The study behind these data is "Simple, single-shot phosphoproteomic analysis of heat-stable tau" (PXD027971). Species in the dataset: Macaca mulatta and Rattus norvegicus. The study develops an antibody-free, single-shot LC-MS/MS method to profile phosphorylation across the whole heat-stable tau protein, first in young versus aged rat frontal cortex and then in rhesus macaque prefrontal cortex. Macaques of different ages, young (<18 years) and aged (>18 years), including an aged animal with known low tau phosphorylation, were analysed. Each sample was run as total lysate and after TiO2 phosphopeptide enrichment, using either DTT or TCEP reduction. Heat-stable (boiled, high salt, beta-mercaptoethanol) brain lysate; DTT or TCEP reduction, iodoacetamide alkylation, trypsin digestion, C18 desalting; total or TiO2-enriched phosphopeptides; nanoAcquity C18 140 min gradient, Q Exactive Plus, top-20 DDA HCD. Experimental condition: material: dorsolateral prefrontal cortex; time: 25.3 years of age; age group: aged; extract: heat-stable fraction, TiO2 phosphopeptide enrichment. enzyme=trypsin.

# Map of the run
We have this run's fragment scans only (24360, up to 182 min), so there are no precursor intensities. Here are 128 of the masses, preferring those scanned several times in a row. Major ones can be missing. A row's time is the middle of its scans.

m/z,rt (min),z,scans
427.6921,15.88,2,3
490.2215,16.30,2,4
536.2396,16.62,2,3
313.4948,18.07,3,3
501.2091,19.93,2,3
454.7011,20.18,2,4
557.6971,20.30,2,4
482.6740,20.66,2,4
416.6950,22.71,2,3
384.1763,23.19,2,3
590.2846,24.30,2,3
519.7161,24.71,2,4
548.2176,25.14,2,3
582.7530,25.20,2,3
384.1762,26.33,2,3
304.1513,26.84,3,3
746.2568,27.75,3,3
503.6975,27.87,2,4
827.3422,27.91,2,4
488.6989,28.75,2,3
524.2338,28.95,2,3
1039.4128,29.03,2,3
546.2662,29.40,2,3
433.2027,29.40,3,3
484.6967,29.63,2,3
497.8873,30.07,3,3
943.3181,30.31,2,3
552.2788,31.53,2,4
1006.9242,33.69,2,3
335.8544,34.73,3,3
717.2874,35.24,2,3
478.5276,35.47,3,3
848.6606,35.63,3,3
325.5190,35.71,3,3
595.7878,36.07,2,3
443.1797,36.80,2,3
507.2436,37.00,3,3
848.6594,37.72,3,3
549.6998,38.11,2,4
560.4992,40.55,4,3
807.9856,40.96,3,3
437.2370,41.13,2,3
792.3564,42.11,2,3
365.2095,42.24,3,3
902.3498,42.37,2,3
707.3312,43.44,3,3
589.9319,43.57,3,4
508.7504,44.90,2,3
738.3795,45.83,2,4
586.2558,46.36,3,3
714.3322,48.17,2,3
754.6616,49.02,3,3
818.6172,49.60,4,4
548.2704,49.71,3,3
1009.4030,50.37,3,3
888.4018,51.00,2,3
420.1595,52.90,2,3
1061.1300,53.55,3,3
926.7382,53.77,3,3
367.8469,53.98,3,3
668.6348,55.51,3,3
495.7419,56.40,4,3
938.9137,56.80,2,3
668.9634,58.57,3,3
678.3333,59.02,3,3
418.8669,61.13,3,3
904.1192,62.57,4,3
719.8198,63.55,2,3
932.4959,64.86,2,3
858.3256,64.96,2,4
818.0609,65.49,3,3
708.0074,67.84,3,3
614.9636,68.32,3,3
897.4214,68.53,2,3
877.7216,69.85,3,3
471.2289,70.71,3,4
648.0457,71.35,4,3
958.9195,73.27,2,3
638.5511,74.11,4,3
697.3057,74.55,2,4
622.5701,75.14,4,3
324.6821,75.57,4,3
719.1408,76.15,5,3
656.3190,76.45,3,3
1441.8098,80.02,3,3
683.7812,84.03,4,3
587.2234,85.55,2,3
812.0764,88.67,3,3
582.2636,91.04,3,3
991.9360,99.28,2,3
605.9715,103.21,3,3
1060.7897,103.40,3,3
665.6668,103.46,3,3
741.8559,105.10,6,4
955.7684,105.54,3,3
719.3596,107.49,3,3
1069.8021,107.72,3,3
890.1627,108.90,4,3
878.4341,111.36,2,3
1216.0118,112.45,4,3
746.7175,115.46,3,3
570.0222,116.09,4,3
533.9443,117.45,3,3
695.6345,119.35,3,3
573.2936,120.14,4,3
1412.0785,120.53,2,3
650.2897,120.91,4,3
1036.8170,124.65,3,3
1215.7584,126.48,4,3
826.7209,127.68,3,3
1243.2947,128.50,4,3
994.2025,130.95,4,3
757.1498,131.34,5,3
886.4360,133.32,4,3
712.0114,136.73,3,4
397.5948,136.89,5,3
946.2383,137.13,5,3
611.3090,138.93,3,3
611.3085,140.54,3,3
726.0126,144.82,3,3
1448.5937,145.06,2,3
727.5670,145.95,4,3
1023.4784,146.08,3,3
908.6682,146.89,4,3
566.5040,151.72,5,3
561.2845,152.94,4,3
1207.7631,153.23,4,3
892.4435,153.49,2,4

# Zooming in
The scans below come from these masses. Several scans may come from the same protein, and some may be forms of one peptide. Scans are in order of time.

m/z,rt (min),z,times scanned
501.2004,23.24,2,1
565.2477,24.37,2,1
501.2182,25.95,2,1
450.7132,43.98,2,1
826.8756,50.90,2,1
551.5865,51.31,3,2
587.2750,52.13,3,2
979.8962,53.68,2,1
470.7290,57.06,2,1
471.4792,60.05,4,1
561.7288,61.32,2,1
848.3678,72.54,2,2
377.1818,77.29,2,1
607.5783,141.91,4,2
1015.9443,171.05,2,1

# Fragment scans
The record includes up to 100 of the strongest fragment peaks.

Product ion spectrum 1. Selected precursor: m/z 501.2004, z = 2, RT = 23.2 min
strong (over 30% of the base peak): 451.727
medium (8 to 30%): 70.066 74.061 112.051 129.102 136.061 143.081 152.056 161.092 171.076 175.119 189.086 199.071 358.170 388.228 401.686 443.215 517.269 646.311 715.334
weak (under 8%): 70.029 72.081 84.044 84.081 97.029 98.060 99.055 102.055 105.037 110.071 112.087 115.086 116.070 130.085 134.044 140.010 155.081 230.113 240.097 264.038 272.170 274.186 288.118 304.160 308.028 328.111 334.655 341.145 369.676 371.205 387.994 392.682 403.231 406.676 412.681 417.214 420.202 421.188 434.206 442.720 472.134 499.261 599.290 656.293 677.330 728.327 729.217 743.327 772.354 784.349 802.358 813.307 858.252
Possible peptides:
1. TSS[Phospho]EENVR 0.99
From: G protein-coupled receptor 158 (GPR158, F7H1N3)
Peak labels:
72.081	V immonium
74.061	a1
84.044	E-H2O immonium
102.055	E immonium
112.087	R-NH3 immonium
161.092	a2
171.076	b2-H2O
175.119	y1
189.086	b2
274.186	y2
358.170	y6-H3PO4^2
371.205	y3-NH3
388.228	y3
401.686	y7-H3PO4^2
499.261	y4-H2O
517.269	y4
646.311	y5
715.334	y6-H3PO4
802.358	y7-H3PO4
813.307	y6

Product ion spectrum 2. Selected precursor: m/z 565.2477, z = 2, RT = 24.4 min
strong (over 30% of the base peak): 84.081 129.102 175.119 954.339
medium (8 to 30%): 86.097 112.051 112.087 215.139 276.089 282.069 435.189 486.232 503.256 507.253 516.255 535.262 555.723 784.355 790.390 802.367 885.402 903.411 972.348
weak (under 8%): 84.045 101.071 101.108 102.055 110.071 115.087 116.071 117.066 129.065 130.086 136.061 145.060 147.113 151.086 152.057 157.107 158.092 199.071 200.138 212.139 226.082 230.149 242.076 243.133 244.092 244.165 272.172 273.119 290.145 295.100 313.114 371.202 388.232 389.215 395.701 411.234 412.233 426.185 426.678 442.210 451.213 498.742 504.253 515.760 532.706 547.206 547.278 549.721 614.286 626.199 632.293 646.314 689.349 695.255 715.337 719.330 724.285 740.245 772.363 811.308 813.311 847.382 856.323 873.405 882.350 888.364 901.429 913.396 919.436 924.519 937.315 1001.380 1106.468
Compared with scan 1, the neutral mass is about 128.09 Da heavier. Recurring here: that scan's y1, y3, y5 and y6.
Possible peptides:
1. KTSS[Phospho]EENVR 0.95
From: G protein-coupled receptor 158 (GPR158, F7H1N3)
Peak labels:
84.045	E-H2O immonium
84.081	K-NH3 immonium
101.108	a1
102.055	E immonium
112.087	R-NH3 immonium
157.107	y1-H2O
158.092	y1-NH3
175.119	y1
212.139	b2-H2O
230.149	b2
371.202	y3-NH3
388.232	y3
516.255	precursor-H3PO4^2
646.314	y5
715.337	y6-H3PO4
802.367	y7-H3PO4
813.311	y6
903.411	y8-H3PO4
1001.380	y8

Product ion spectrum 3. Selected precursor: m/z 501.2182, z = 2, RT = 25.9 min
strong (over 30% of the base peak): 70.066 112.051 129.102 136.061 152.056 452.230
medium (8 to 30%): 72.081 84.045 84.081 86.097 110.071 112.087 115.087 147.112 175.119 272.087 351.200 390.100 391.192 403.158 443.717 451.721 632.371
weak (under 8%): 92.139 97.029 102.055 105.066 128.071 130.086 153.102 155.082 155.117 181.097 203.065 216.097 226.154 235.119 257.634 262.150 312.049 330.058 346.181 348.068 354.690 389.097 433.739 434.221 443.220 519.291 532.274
Possible peptides:
1. SDS[Phospho]LKESR 0.95
From: a variant or close relative of Serine/arginine-rich splicing factor 10 (SRSF10, A0A1D5QUA9)
Peak labels:
84.045	E-H2O immonium
84.081	K-NH3 immonium
86.097	L/I immonium
102.055	E immonium
112.087	R-NH3 immonium
175.119	y1
203.065	b2
262.150	y2
272.087	b3-H3PO4
351.200	y6-H3PO4^2
391.192	y3
452.230	precursor-H3PO4^2
519.291	y4
632.371	y5

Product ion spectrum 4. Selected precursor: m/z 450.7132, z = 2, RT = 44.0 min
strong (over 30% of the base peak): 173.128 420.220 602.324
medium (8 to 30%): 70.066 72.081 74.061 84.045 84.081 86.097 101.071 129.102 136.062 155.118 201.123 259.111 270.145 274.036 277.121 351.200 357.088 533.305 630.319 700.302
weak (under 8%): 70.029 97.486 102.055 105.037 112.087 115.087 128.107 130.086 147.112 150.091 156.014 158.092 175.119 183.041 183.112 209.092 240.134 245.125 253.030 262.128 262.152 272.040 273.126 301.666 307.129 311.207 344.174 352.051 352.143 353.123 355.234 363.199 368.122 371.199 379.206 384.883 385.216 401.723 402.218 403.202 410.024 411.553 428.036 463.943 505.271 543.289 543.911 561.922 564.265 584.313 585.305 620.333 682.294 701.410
Possible peptides:
1. TVS[Phospho]IGTSR 0.99
From: Optineurin (OPTN, Q861Q8)
Peak labels:
72.081	V immonium
74.061	a1
86.097	L/I immonium
112.087	R-NH3 immonium
158.092	y1-NH3
173.128	a2
175.119	y1
183.112	b2-H2O
201.123	b2
245.125	y2-NH3
262.152	y2
270.145	b3-H3PO4
301.666	y6-H3PO4^2
351.200	y7-H3PO4^2
363.199	y3
368.122	b3
401.723	precursor-H3PO4^2
420.220	y4
533.305	y5
602.324	y6-H3PO4
682.294	y6-H2O
700.302	y6

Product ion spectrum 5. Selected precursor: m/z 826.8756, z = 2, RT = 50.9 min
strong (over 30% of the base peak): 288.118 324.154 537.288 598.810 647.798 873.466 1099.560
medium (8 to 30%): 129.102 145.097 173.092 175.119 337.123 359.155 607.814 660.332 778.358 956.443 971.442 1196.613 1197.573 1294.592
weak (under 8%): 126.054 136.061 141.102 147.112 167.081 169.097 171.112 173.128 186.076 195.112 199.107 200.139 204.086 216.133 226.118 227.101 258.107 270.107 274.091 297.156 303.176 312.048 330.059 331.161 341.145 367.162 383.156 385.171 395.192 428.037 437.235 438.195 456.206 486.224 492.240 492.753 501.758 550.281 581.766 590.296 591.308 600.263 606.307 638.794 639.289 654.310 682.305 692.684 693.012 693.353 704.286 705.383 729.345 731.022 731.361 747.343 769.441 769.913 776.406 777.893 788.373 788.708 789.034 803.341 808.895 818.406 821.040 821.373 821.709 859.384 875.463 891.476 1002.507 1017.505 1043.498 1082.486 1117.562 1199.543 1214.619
Possible peptides:
1. TADAPPEPAVS[Phospho]PHQR 0.99
From: Protein FAM171A1 (FAM171A1, H9FR88)
Peak labels:
141.102	internal-AP-CO
145.097	a2
169.097	internal-AP
171.112	internal-AV
173.092	b2
175.119	y1
195.112	internal-PP
199.107	internal-PE-CO
227.101	internal-PE
258.107	internal-ADA
270.107	b3-H2O
288.118	b3
303.176	y2
324.154	internal-PPE
331.161	a4
341.145	b4-H2O
359.155	b4
395.192	internal-APPE
437.235	y8-H3PO4^2
438.195	b5-H2O
456.206	b5
486.224	y8^2
492.240	internal-PPEPA
501.758	y9-H3PO4^2
537.288	y4
550.281	y10-H3PO4^2
591.308	internal-PPEPAV
598.810	y11-H3PO4^2
606.307	y5-H3PO4
638.794	y11-H2O^2
639.289	y11-NH3^2
647.798	y11^2
654.310	a7
682.305	b7
704.286	y5
705.383	y6-H3PO4
776.406	y7-H3PO4
873.466	y8-H3PO4
971.442	y8
1002.507	y9-H3PO4
1099.560	y10-H3PO4
1196.613	y11-H3PO4
1294.592	y11

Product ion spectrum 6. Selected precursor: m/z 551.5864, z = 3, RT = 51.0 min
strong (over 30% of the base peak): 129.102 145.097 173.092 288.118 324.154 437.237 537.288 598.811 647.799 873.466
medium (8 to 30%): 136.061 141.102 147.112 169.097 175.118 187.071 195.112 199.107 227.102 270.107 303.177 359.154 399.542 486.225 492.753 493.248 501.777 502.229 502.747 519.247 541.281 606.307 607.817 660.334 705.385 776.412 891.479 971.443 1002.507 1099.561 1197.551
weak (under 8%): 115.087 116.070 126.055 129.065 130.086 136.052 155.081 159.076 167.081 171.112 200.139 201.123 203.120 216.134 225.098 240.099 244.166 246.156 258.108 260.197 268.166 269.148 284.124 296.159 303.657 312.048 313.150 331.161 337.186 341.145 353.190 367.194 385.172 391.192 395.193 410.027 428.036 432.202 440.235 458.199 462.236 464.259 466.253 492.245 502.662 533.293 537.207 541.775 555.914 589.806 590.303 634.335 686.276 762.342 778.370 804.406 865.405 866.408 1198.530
Same neutral mass as scan 5, at another charge and at about the same time. Recurring here: scan 5's b3, b4, y1, y2, y4, y8, y8^2 and y11^2.
Possible peptides:
1. TADAPPEPAVS[Phospho]PHQR 0.99
From: Protein FAM171A1 (FAM171A1, H9FR88)
Peak labels:
141.102	internal-AP-CO
145.097	a2
155.081	b2-H2O
159.076	internal-AD-CO
169.097	internal-AP
171.112	internal-AV
173.092	b2
175.118	y1
187.071	internal-AD
195.112	internal-PP
199.107	internal-PE-CO
227.102	internal-PE
258.108	internal-ADA
268.166	internal-PAV
269.148	y4^2
270.107	b3-H2O
284.124	internal-DAP
288.118	b3
303.177	y2
303.657	y5-H3PO4^2
324.154	internal-PPE
331.161	a4
341.145	b4-H2O
353.190	y6-H3PO4^2
359.154	b4
395.193	internal-APPE
437.237	y8-H3PO4^2
440.235	y3
486.225	y8^2
492.245	internal-PPEPA
537.288	y4
598.811	y11-H3PO4^2
606.307	y5-H3PO4
634.335	y12-H3PO4^2
647.799	y11^2
686.276	y5-H2O
776.412	y7-H3PO4
873.466	y8-H3PO4
971.443	y8
1002.507	y9-H3PO4
1099.561	y10-H3PO4

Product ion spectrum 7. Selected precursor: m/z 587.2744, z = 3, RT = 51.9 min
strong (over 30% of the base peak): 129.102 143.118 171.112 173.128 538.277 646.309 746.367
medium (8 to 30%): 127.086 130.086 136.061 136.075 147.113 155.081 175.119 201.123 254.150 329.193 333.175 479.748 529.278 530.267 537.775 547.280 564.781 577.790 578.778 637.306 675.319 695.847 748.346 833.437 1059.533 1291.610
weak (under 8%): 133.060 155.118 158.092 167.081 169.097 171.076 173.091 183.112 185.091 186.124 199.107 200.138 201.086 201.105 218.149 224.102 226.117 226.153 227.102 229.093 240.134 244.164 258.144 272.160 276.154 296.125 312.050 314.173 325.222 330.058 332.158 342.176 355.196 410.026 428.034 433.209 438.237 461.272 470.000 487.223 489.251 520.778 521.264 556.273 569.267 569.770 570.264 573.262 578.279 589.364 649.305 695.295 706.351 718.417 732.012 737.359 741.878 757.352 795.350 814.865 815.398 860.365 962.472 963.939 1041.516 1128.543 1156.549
Possible peptides:
1. AVTVYS[Phospho]PEDEKKGEK 0.99
From: KIAA0513 (KIAA0513, F7HN29)
Peak labels:
129.102	y1-H2O
130.086	y1-NH3
136.075	Y immonium
143.118	a2
147.113	y1
171.112	b2
244.164	a3
254.150	b3-H2O
258.144	y2-H2O
272.160	b3
276.154	y2
333.175	y3
461.272	y4
521.264	y9-H2O^2
530.267	y9^2
564.781	y10-H3PO4^2
589.364	y5
646.309	y11-H3PO4^2
695.295	y11^2
695.847	y12-H3PO4^2
718.417	y6
746.367	y13-H3PO4^2
795.350	y13^2
833.437	y7
962.472	y8
1041.516	y9-H2O
1059.533	y9
1128.543	y10-H3PO4
1291.610	y11-H3PO4

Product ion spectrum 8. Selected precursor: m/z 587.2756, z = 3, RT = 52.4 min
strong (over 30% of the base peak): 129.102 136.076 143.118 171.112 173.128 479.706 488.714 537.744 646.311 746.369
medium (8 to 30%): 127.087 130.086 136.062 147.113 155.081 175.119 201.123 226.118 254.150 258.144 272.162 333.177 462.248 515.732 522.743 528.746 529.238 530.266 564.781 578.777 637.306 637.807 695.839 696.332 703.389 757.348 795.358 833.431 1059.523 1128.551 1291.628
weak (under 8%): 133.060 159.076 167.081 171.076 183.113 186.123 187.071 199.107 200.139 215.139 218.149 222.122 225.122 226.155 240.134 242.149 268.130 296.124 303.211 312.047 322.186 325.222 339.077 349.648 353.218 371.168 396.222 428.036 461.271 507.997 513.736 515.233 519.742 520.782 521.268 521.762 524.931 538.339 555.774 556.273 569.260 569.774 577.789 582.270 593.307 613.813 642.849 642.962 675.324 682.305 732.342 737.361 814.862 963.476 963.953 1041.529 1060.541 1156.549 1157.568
The same precursor as scan 7. Shared peaks include scan 7's b3, y1, y3, y4, y7, y9, y9^2 and y13^2.
Possible peptides:
1. AVTVYS[Phospho]PEDEKKGEK 0.99
From: KIAA0513 (KIAA0513, F7HN29)
Peak labels:
129.102	y1-H2O
130.086	y1-NH3
136.076	Y immonium
143.118	a2
147.113	y1
171.112	b2
254.150	b3-H2O
258.144	y2-H2O
272.162	b3
333.177	y3
353.218	b4-H2O
461.271	y4
521.268	y9-H2O^2
521.762	y9-NH3^2
530.266	y9^2
564.781	y10-H3PO4^2
646.311	y11-H3PO4^2
695.839	y12-H3PO4^2
746.369	y13-H3PO4^2
795.358	y13^2
833.431	y7
1041.529	y9-H2O
1059.523	y9
1128.551	y10-H3PO4
1291.628	y11-H3PO4

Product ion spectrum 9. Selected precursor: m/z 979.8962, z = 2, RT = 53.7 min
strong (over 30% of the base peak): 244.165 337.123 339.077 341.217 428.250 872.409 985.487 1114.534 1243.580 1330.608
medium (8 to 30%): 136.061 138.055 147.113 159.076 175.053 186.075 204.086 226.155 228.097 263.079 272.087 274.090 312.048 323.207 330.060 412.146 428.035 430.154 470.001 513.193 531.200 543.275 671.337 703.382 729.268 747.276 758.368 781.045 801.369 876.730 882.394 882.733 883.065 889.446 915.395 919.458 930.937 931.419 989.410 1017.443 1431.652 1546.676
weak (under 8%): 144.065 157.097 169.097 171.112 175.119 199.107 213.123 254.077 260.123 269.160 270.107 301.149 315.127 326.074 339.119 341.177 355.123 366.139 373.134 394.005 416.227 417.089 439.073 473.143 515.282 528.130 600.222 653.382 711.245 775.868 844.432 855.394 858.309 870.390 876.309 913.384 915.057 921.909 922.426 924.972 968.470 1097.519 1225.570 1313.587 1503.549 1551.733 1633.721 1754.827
Possible peptides:
1. SAS[Phospho]SDTSEELNSQDSPPK 0.85
2. S[Phospho]ASSDTSEELNSQDSPPK 0.10
These differ only in where the modification sits.
From: Na(+)/H(+) exchange regulatory cofactor NHE-RF1 (NHERF1, F6TPX1)
Peak labels for the leading candidate:
147.113	y1
159.076	b2
226.155	y2-H2O
228.097	b3-H3PO4
244.165	y2
315.127	b4-H3PO4
323.207	y3-H2O
326.074	b3
341.217	y3
428.250	y4
430.154	b5-H3PO4
528.130	b5
531.200	b6-H3PO4
543.275	y5
671.337	y6
747.276	b8-H3PO4
758.368	y7
855.394	y8-NH3
872.409	y8
876.309	b9-H3PO4
968.470	y9-NH3
985.487	y9
989.410	b10-H3PO4
1097.519	y10-NH3
1114.534	y10
1225.570	y11-H2O
1243.580	y11
1313.587	y12-NH3
1330.608	y12
1431.652	y13
1546.676	y14
1633.721	y15

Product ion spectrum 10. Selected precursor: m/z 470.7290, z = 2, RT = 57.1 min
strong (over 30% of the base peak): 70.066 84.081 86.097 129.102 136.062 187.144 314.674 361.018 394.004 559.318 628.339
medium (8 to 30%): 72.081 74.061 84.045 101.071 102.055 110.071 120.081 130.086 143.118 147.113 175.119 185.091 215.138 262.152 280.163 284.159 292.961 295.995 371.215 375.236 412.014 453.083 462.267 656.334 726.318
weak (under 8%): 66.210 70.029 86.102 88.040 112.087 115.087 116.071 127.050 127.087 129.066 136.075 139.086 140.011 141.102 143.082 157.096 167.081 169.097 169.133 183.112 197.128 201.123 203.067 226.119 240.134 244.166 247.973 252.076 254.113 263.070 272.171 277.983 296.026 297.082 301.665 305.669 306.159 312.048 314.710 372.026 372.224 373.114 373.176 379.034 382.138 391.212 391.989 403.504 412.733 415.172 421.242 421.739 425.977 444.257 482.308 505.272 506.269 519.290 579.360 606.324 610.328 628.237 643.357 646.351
Possible peptides:
1. TLS[Phospho]PSLSR 0.99
From: Unconventional myosin-XVIIIa (MYO18A, A0A5F8A5T5)
Peak labels:
70.066	P immonium
74.061	a1
86.097	L/I immonium
112.087	R-NH3 immonium
157.096	internal-PS-CO
167.081	internal-PS-H2O
175.119	y1
183.112	internal-SL-H2O
185.091	internal-PS
187.144	a2
197.128	b2-H2O
201.123	internal-SL
215.138	b2
262.152	y2
280.163	y5^2
284.159	b3-H3PO4
314.674	y6-H3PO4^2
371.215	y7-H3PO4^2
375.236	y3
382.138	b3
421.739	precursor-H3PO4^2
444.257	y4-H2O
462.267	y4
559.318	y5
628.339	y6-H3PO4
726.318	y6

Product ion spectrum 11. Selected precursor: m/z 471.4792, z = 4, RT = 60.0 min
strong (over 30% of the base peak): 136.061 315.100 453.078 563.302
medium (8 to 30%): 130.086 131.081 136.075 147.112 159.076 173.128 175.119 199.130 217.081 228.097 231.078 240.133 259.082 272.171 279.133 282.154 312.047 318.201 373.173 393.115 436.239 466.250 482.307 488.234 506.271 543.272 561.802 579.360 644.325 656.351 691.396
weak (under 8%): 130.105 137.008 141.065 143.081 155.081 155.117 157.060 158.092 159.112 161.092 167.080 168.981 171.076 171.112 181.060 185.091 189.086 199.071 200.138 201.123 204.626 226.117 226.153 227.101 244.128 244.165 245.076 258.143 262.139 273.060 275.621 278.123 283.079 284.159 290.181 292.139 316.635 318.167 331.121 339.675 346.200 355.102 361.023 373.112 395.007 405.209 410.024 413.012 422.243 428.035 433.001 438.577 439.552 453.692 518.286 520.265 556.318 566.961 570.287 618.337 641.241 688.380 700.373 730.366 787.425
Possible peptides:
1. SAS[Phospho]AHNLSSEKKPGHPR 0.80
2. S[Phospho]ASAHNLSSEKKPGHPR 0.15
These differ only in where the modification sits.
From: G protein-coupled receptor 158 (GPR158, F7H1N3)
Peak labels for the leading candidate:
131.081	a2
141.065	b2-H2O
158.092	y1-NH3
159.076	b2
175.119	y1
228.097	b3-H3PO4
272.171	y2
275.621	b6-H3PO4^2
282.154	y5^2
292.139	internal-PGH
346.200	y6^2
466.250	y4
518.286	y9^2
561.802	y10^2
563.302	y5
618.337	y11^2
691.396	y6

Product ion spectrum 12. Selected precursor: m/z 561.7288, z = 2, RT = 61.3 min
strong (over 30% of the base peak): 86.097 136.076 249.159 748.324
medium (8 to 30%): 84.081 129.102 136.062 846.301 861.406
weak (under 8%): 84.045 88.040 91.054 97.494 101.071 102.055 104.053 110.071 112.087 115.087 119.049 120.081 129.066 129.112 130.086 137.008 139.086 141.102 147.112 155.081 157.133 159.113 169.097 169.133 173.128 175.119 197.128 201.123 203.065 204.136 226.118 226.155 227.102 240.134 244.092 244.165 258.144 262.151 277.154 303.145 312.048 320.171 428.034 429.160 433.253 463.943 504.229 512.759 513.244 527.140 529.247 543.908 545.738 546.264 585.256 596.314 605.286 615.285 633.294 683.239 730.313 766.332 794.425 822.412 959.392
Possible peptides:
1. YLYRPES[Phospho]D 0.99
From: Unconventional myosin-XVIIIa (MYO18A, A0A5F8A5T5)
Peak labels:
84.045	E-H2O immonium
86.097	L/I immonium
88.040	D immonium
102.055	E immonium
112.087	R-NH3 immonium
129.112	R immonium
136.076	Y immonium
203.065	y2-H3PO4
227.102	internal-PE
249.159	a2
277.154	b2
320.171	internal-YR
429.160	y4-H3PO4
433.253	internal-LYR
527.140	y4
546.264	internal-YRPE
585.256	y5-H3PO4
596.314	b4
683.239	y5
748.324	y6-H3PO4
822.412	b6
846.301	y6
861.406	y7-H3PO4
959.392	y7

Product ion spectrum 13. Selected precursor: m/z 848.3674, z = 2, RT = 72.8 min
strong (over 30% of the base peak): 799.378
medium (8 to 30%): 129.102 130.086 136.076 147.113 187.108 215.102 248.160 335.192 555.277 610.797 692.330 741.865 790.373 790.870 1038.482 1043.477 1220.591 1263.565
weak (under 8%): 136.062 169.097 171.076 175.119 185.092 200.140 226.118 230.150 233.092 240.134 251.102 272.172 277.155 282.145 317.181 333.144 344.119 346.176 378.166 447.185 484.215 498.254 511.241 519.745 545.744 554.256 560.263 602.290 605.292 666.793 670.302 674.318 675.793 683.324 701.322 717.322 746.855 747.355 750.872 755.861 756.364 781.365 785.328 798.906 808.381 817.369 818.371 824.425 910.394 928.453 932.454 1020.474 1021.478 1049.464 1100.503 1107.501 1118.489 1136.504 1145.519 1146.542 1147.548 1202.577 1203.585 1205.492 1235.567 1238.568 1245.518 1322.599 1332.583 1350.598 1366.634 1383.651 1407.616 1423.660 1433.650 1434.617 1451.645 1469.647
Possible peptides:
1. DVYLS[Phospho]PRDDGYSTK 0.99
From: RNA-binding motif protein, X chromosome (Rbmx, Q4V898, Rattus norvegicus) (or a close relative)
Peak labels:
129.102	y1-H2O
130.086	y1-NH3
136.076	Y immonium
147.113	y1
187.108	a2
215.102	b2
230.150	y2-H2O
233.092	internal-YS-H2O
248.160	y2
251.102	internal-YS
277.155	internal-YL
317.181	y3-H2O
335.192	y3
378.166	b3
484.215	internal-PRDD
498.254	y4
519.745	y9^2
554.256	y10-H3PO4^2
555.277	y5
610.797	y11-H3PO4^2
670.302	y6
692.330	y12-H3PO4^2
741.865	y13-H3PO4^2
785.328	y7
799.378	precursor-H3PO4^2
928.453	b8-H3PO4
1020.474	y9-H2O
1021.478	y9-H2O isotope
1038.482	y9
1043.477	b9-H3PO4
1100.503	b10-H3PO4
1107.501	y10-H3PO4
1205.492	y10
1220.591	y11-H3PO4
1263.565	b11-H3PO4
1350.598	b12-H3PO4
1383.651	y12-H3PO4
1451.645	b13-H3PO4

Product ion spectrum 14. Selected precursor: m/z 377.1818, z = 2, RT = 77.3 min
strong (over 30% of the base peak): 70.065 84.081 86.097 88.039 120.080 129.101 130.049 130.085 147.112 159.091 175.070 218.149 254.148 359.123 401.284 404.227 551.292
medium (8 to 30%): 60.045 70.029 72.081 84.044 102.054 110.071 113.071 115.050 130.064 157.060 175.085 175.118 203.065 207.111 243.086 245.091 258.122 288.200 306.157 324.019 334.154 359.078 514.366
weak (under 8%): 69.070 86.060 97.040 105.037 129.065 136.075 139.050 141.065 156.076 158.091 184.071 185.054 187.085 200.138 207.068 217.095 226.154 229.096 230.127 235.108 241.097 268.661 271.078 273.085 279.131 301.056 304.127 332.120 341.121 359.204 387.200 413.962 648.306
Possible peptides: none found

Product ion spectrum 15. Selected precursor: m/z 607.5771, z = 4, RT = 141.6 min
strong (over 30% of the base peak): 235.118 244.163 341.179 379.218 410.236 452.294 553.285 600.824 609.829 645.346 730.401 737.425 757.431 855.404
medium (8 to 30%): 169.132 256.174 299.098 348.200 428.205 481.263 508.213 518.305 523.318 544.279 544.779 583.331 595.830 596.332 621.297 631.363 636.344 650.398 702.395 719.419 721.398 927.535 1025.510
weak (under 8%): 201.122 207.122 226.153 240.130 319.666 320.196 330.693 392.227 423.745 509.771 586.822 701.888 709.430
Possible peptides:
1. RVPVPTSHSGSLALGLPHLPS[Phospho]PK 0.99
From: Coiled-coil domain containing 28B (CCDC28B, H9ZDG2)
Peak labels:
201.122	internal-SL
207.122	internal-PH-CO
226.153	y2-H2O
235.118	internal-PH
244.163	y2
256.174	b2
330.693	y6-H3PO4^2
348.200	internal-LPH
379.218	y7-H3PO4^2
410.236	y4-H3PO4
428.205	y7^2
452.294	b4
481.263	b9^2
508.213	y4
509.771	b10^2
523.318	y5-H3PO4
544.279	b11-H2O^2
544.779	b11-NH3^2
553.285	b11^2
600.824	b12-H2O^2
609.829	b12^2
621.297	y5
636.344	b13-H2O^2
645.346	b13^2
650.398	b6
701.888	b14^2
702.395	b14^2 isotope
709.430	a7
719.419	b7-H2O
721.398	b15-H2O^2
730.401	b15^2
737.425	b7
757.431	y7-H3PO4
855.404	y7
927.535	y9-H3PO4
1025.510	y9

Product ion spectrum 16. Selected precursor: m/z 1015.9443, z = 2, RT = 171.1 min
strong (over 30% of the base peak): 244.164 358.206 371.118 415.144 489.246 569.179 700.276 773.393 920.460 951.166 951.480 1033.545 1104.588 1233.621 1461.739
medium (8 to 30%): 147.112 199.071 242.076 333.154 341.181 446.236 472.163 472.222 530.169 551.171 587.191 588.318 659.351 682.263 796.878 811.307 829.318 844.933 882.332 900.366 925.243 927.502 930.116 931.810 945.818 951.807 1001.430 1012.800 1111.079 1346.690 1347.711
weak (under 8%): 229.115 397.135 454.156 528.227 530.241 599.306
Possible peptides:
1. GDS[Phospho]ETDLEALFNAVMNPK 0.95
From: Transcriptional coactivator YAP1 (YAP1, F7FER5)
Peak labels:
147.112	y1
229.115	internal-DL
242.076	b3-H3PO4
244.164	y2
333.154	internal-FNA
341.181	y3-NH3
358.206	y3
371.118	b4-H3PO4
446.236	internal-ALFN
472.163	b5-H3PO4
472.222	y4-NH3
489.246	y4
587.191	b6-H3PO4
588.318	y5
659.351	y6
700.276	b7-H3PO4
773.393	y7
829.318	b8-H3PO4
920.460	y8
1033.545	y9
1104.588	y10
1233.621	y11
1461.739	y13

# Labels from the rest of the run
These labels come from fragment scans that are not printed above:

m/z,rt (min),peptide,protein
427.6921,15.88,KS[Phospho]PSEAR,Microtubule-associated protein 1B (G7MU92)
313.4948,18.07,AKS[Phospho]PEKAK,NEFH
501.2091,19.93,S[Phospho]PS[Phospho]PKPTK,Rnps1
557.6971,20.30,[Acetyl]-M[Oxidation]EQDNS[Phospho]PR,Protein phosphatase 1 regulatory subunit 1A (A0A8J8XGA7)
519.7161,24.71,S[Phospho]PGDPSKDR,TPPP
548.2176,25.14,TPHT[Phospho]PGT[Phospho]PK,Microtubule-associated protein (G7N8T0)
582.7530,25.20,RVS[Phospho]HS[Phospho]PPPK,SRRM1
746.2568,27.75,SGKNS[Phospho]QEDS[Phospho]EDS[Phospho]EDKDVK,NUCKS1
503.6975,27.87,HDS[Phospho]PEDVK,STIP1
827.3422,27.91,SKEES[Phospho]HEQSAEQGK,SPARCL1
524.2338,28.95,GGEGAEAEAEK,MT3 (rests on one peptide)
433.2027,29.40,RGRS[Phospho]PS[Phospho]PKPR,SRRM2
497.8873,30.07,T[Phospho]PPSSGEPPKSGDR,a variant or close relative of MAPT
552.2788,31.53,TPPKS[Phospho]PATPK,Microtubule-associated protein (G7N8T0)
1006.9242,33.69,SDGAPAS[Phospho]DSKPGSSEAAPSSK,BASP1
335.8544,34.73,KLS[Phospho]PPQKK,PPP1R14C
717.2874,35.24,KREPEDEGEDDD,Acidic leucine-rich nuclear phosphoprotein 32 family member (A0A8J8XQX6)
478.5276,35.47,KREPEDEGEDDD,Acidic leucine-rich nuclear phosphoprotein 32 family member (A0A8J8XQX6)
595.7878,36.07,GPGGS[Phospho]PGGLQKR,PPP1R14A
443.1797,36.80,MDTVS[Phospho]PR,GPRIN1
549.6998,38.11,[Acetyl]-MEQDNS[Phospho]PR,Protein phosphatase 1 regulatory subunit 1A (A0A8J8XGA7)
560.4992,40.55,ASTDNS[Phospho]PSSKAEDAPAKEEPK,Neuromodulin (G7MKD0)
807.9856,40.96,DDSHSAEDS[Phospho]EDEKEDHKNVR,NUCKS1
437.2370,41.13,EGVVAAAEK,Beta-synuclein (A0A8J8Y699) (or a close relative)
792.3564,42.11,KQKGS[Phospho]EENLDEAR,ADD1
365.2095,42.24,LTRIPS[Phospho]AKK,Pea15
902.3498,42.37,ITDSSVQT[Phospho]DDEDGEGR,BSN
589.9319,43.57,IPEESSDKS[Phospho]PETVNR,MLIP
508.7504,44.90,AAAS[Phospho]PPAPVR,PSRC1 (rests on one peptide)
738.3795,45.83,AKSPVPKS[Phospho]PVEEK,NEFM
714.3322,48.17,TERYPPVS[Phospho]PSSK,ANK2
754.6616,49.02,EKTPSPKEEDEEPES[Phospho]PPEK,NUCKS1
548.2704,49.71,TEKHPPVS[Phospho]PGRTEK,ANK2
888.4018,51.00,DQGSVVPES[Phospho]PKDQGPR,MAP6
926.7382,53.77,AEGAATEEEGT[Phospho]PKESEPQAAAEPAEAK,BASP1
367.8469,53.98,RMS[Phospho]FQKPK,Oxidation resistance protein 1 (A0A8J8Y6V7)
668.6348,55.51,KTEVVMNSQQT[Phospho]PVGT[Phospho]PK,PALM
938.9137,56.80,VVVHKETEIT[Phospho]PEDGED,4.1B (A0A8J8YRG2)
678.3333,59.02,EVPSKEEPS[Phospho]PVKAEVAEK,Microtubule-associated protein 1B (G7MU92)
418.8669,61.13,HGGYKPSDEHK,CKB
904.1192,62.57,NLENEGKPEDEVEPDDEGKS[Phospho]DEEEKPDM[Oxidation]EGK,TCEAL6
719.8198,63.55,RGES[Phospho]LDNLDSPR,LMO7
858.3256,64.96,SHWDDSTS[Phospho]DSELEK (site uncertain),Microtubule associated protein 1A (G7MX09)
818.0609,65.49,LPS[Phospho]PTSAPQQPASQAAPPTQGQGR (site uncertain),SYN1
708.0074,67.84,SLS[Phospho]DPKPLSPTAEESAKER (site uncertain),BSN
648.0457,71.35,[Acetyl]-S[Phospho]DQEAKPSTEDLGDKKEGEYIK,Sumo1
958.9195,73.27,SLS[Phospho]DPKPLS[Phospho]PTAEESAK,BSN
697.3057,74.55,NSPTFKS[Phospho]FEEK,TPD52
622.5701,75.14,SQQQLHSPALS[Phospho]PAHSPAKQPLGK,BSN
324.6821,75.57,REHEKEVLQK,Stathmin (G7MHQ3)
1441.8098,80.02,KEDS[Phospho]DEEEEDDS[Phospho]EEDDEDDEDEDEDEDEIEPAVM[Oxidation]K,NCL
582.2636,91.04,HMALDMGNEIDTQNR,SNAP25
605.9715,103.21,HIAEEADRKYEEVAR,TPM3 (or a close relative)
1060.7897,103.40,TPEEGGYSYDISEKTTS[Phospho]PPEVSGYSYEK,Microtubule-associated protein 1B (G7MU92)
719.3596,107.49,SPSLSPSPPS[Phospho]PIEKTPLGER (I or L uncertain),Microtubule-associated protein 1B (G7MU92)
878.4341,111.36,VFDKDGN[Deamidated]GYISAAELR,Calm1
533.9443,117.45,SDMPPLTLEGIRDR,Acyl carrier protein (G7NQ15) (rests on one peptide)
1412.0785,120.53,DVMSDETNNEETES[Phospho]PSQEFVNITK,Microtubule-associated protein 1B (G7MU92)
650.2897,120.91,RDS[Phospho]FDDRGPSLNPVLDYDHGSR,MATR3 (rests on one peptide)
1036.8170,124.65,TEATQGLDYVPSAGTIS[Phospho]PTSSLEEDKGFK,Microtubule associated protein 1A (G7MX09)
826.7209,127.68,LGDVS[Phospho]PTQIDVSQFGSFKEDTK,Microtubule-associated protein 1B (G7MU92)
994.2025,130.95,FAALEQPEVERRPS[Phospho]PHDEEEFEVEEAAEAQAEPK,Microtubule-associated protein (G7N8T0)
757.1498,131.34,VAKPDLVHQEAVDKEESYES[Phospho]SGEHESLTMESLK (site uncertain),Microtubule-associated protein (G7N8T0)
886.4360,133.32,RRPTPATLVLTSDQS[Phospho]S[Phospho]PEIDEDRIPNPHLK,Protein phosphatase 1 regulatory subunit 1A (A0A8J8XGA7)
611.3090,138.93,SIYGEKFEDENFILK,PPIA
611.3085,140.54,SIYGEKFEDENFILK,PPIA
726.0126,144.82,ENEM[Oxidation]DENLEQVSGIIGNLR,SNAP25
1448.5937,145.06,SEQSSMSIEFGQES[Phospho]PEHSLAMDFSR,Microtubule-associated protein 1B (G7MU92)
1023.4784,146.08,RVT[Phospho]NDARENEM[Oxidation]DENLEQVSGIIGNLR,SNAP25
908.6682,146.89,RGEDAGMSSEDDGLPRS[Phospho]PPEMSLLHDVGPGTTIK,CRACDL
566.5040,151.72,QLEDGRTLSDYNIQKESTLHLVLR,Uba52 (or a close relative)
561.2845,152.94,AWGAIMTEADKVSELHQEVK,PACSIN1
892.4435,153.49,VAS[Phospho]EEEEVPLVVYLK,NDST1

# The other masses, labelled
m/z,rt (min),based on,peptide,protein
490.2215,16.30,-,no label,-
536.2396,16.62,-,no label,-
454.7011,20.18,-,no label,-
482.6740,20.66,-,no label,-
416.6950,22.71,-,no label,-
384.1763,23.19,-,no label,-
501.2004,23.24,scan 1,TSS[Phospho]EENVR,GPR158
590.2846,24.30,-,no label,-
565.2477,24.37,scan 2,KTSS[Phospho]EENVR,GPR158
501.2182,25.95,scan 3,SDS[Phospho]LKESR,a variant or close relative of SRSF10
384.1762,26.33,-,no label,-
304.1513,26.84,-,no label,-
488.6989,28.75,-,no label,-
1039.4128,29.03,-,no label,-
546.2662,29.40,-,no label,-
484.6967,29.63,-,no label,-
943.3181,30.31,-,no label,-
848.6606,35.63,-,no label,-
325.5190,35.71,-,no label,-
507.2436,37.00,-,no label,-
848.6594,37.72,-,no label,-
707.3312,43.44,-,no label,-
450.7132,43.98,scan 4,TVS[Phospho]IGTSR,OPTN
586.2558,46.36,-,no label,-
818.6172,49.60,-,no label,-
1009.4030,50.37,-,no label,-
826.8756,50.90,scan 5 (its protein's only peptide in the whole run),TADAPPEPAVS[Phospho]PHQR,FAM171A1 (rests on one peptide)
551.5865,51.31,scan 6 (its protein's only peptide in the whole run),TADAPPEPAVS[Phospho]PHQR,FAM171A1 (rests on one peptide)
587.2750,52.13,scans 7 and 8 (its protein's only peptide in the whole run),AVTVYS[Phospho]PEDEKKGEK,KIAA0513 (F7HN29) (rests on one peptide)
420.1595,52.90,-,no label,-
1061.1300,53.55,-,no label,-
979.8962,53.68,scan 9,SAS[Phospho]SDTSEELNSQDSPPK (site uncertain),NHERF1
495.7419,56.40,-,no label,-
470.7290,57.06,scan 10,TLS[Phospho]PSLSR,MYO18A
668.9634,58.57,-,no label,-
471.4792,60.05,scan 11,SAS[Phospho]AHNLSSEKKPGHPR (site uncertain),GPR158
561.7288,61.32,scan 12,YLYRPES[Phospho]D,MYO18A
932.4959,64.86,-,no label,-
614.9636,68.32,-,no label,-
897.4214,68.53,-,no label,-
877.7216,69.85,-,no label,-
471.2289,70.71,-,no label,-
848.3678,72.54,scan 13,DVYLS[Phospho]PRDDGYSTK,Rbmx (or a close relative)
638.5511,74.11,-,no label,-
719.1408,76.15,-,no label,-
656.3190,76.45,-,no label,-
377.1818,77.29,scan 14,no label,-
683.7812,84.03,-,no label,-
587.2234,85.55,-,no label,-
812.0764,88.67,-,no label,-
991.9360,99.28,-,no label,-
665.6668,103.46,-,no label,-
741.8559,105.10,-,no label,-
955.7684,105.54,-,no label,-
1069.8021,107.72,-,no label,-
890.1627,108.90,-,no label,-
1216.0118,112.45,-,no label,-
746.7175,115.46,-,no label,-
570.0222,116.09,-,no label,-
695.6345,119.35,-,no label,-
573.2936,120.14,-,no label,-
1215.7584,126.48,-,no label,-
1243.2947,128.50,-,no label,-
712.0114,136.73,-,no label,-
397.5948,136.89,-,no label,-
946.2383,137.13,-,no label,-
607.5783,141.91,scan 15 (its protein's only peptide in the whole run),RVPVPTSHSGSLALGLPHLPS[Phospho]PK,CCDC28B (rests on one peptide)
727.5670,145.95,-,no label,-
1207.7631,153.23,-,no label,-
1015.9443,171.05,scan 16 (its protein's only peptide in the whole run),GDS[Phospho]ETDLEALFNAVMNPK,YAP1 (rests on one peptide)

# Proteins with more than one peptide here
- Scans 1, 2 and 11: 3 peptides of G protein-coupled receptor 158 (GPR158, F7H1N3). These scans cover residues 879-895 and 1143-1151 of its 1214 residues.
- Scans 10 and 12: 2 peptides of Unconventional myosin-XVIIIa (MYO18A, A0A5F8A5T5). These scans cover residues 2173-2180 and 2432-2439 of its 2439 residues.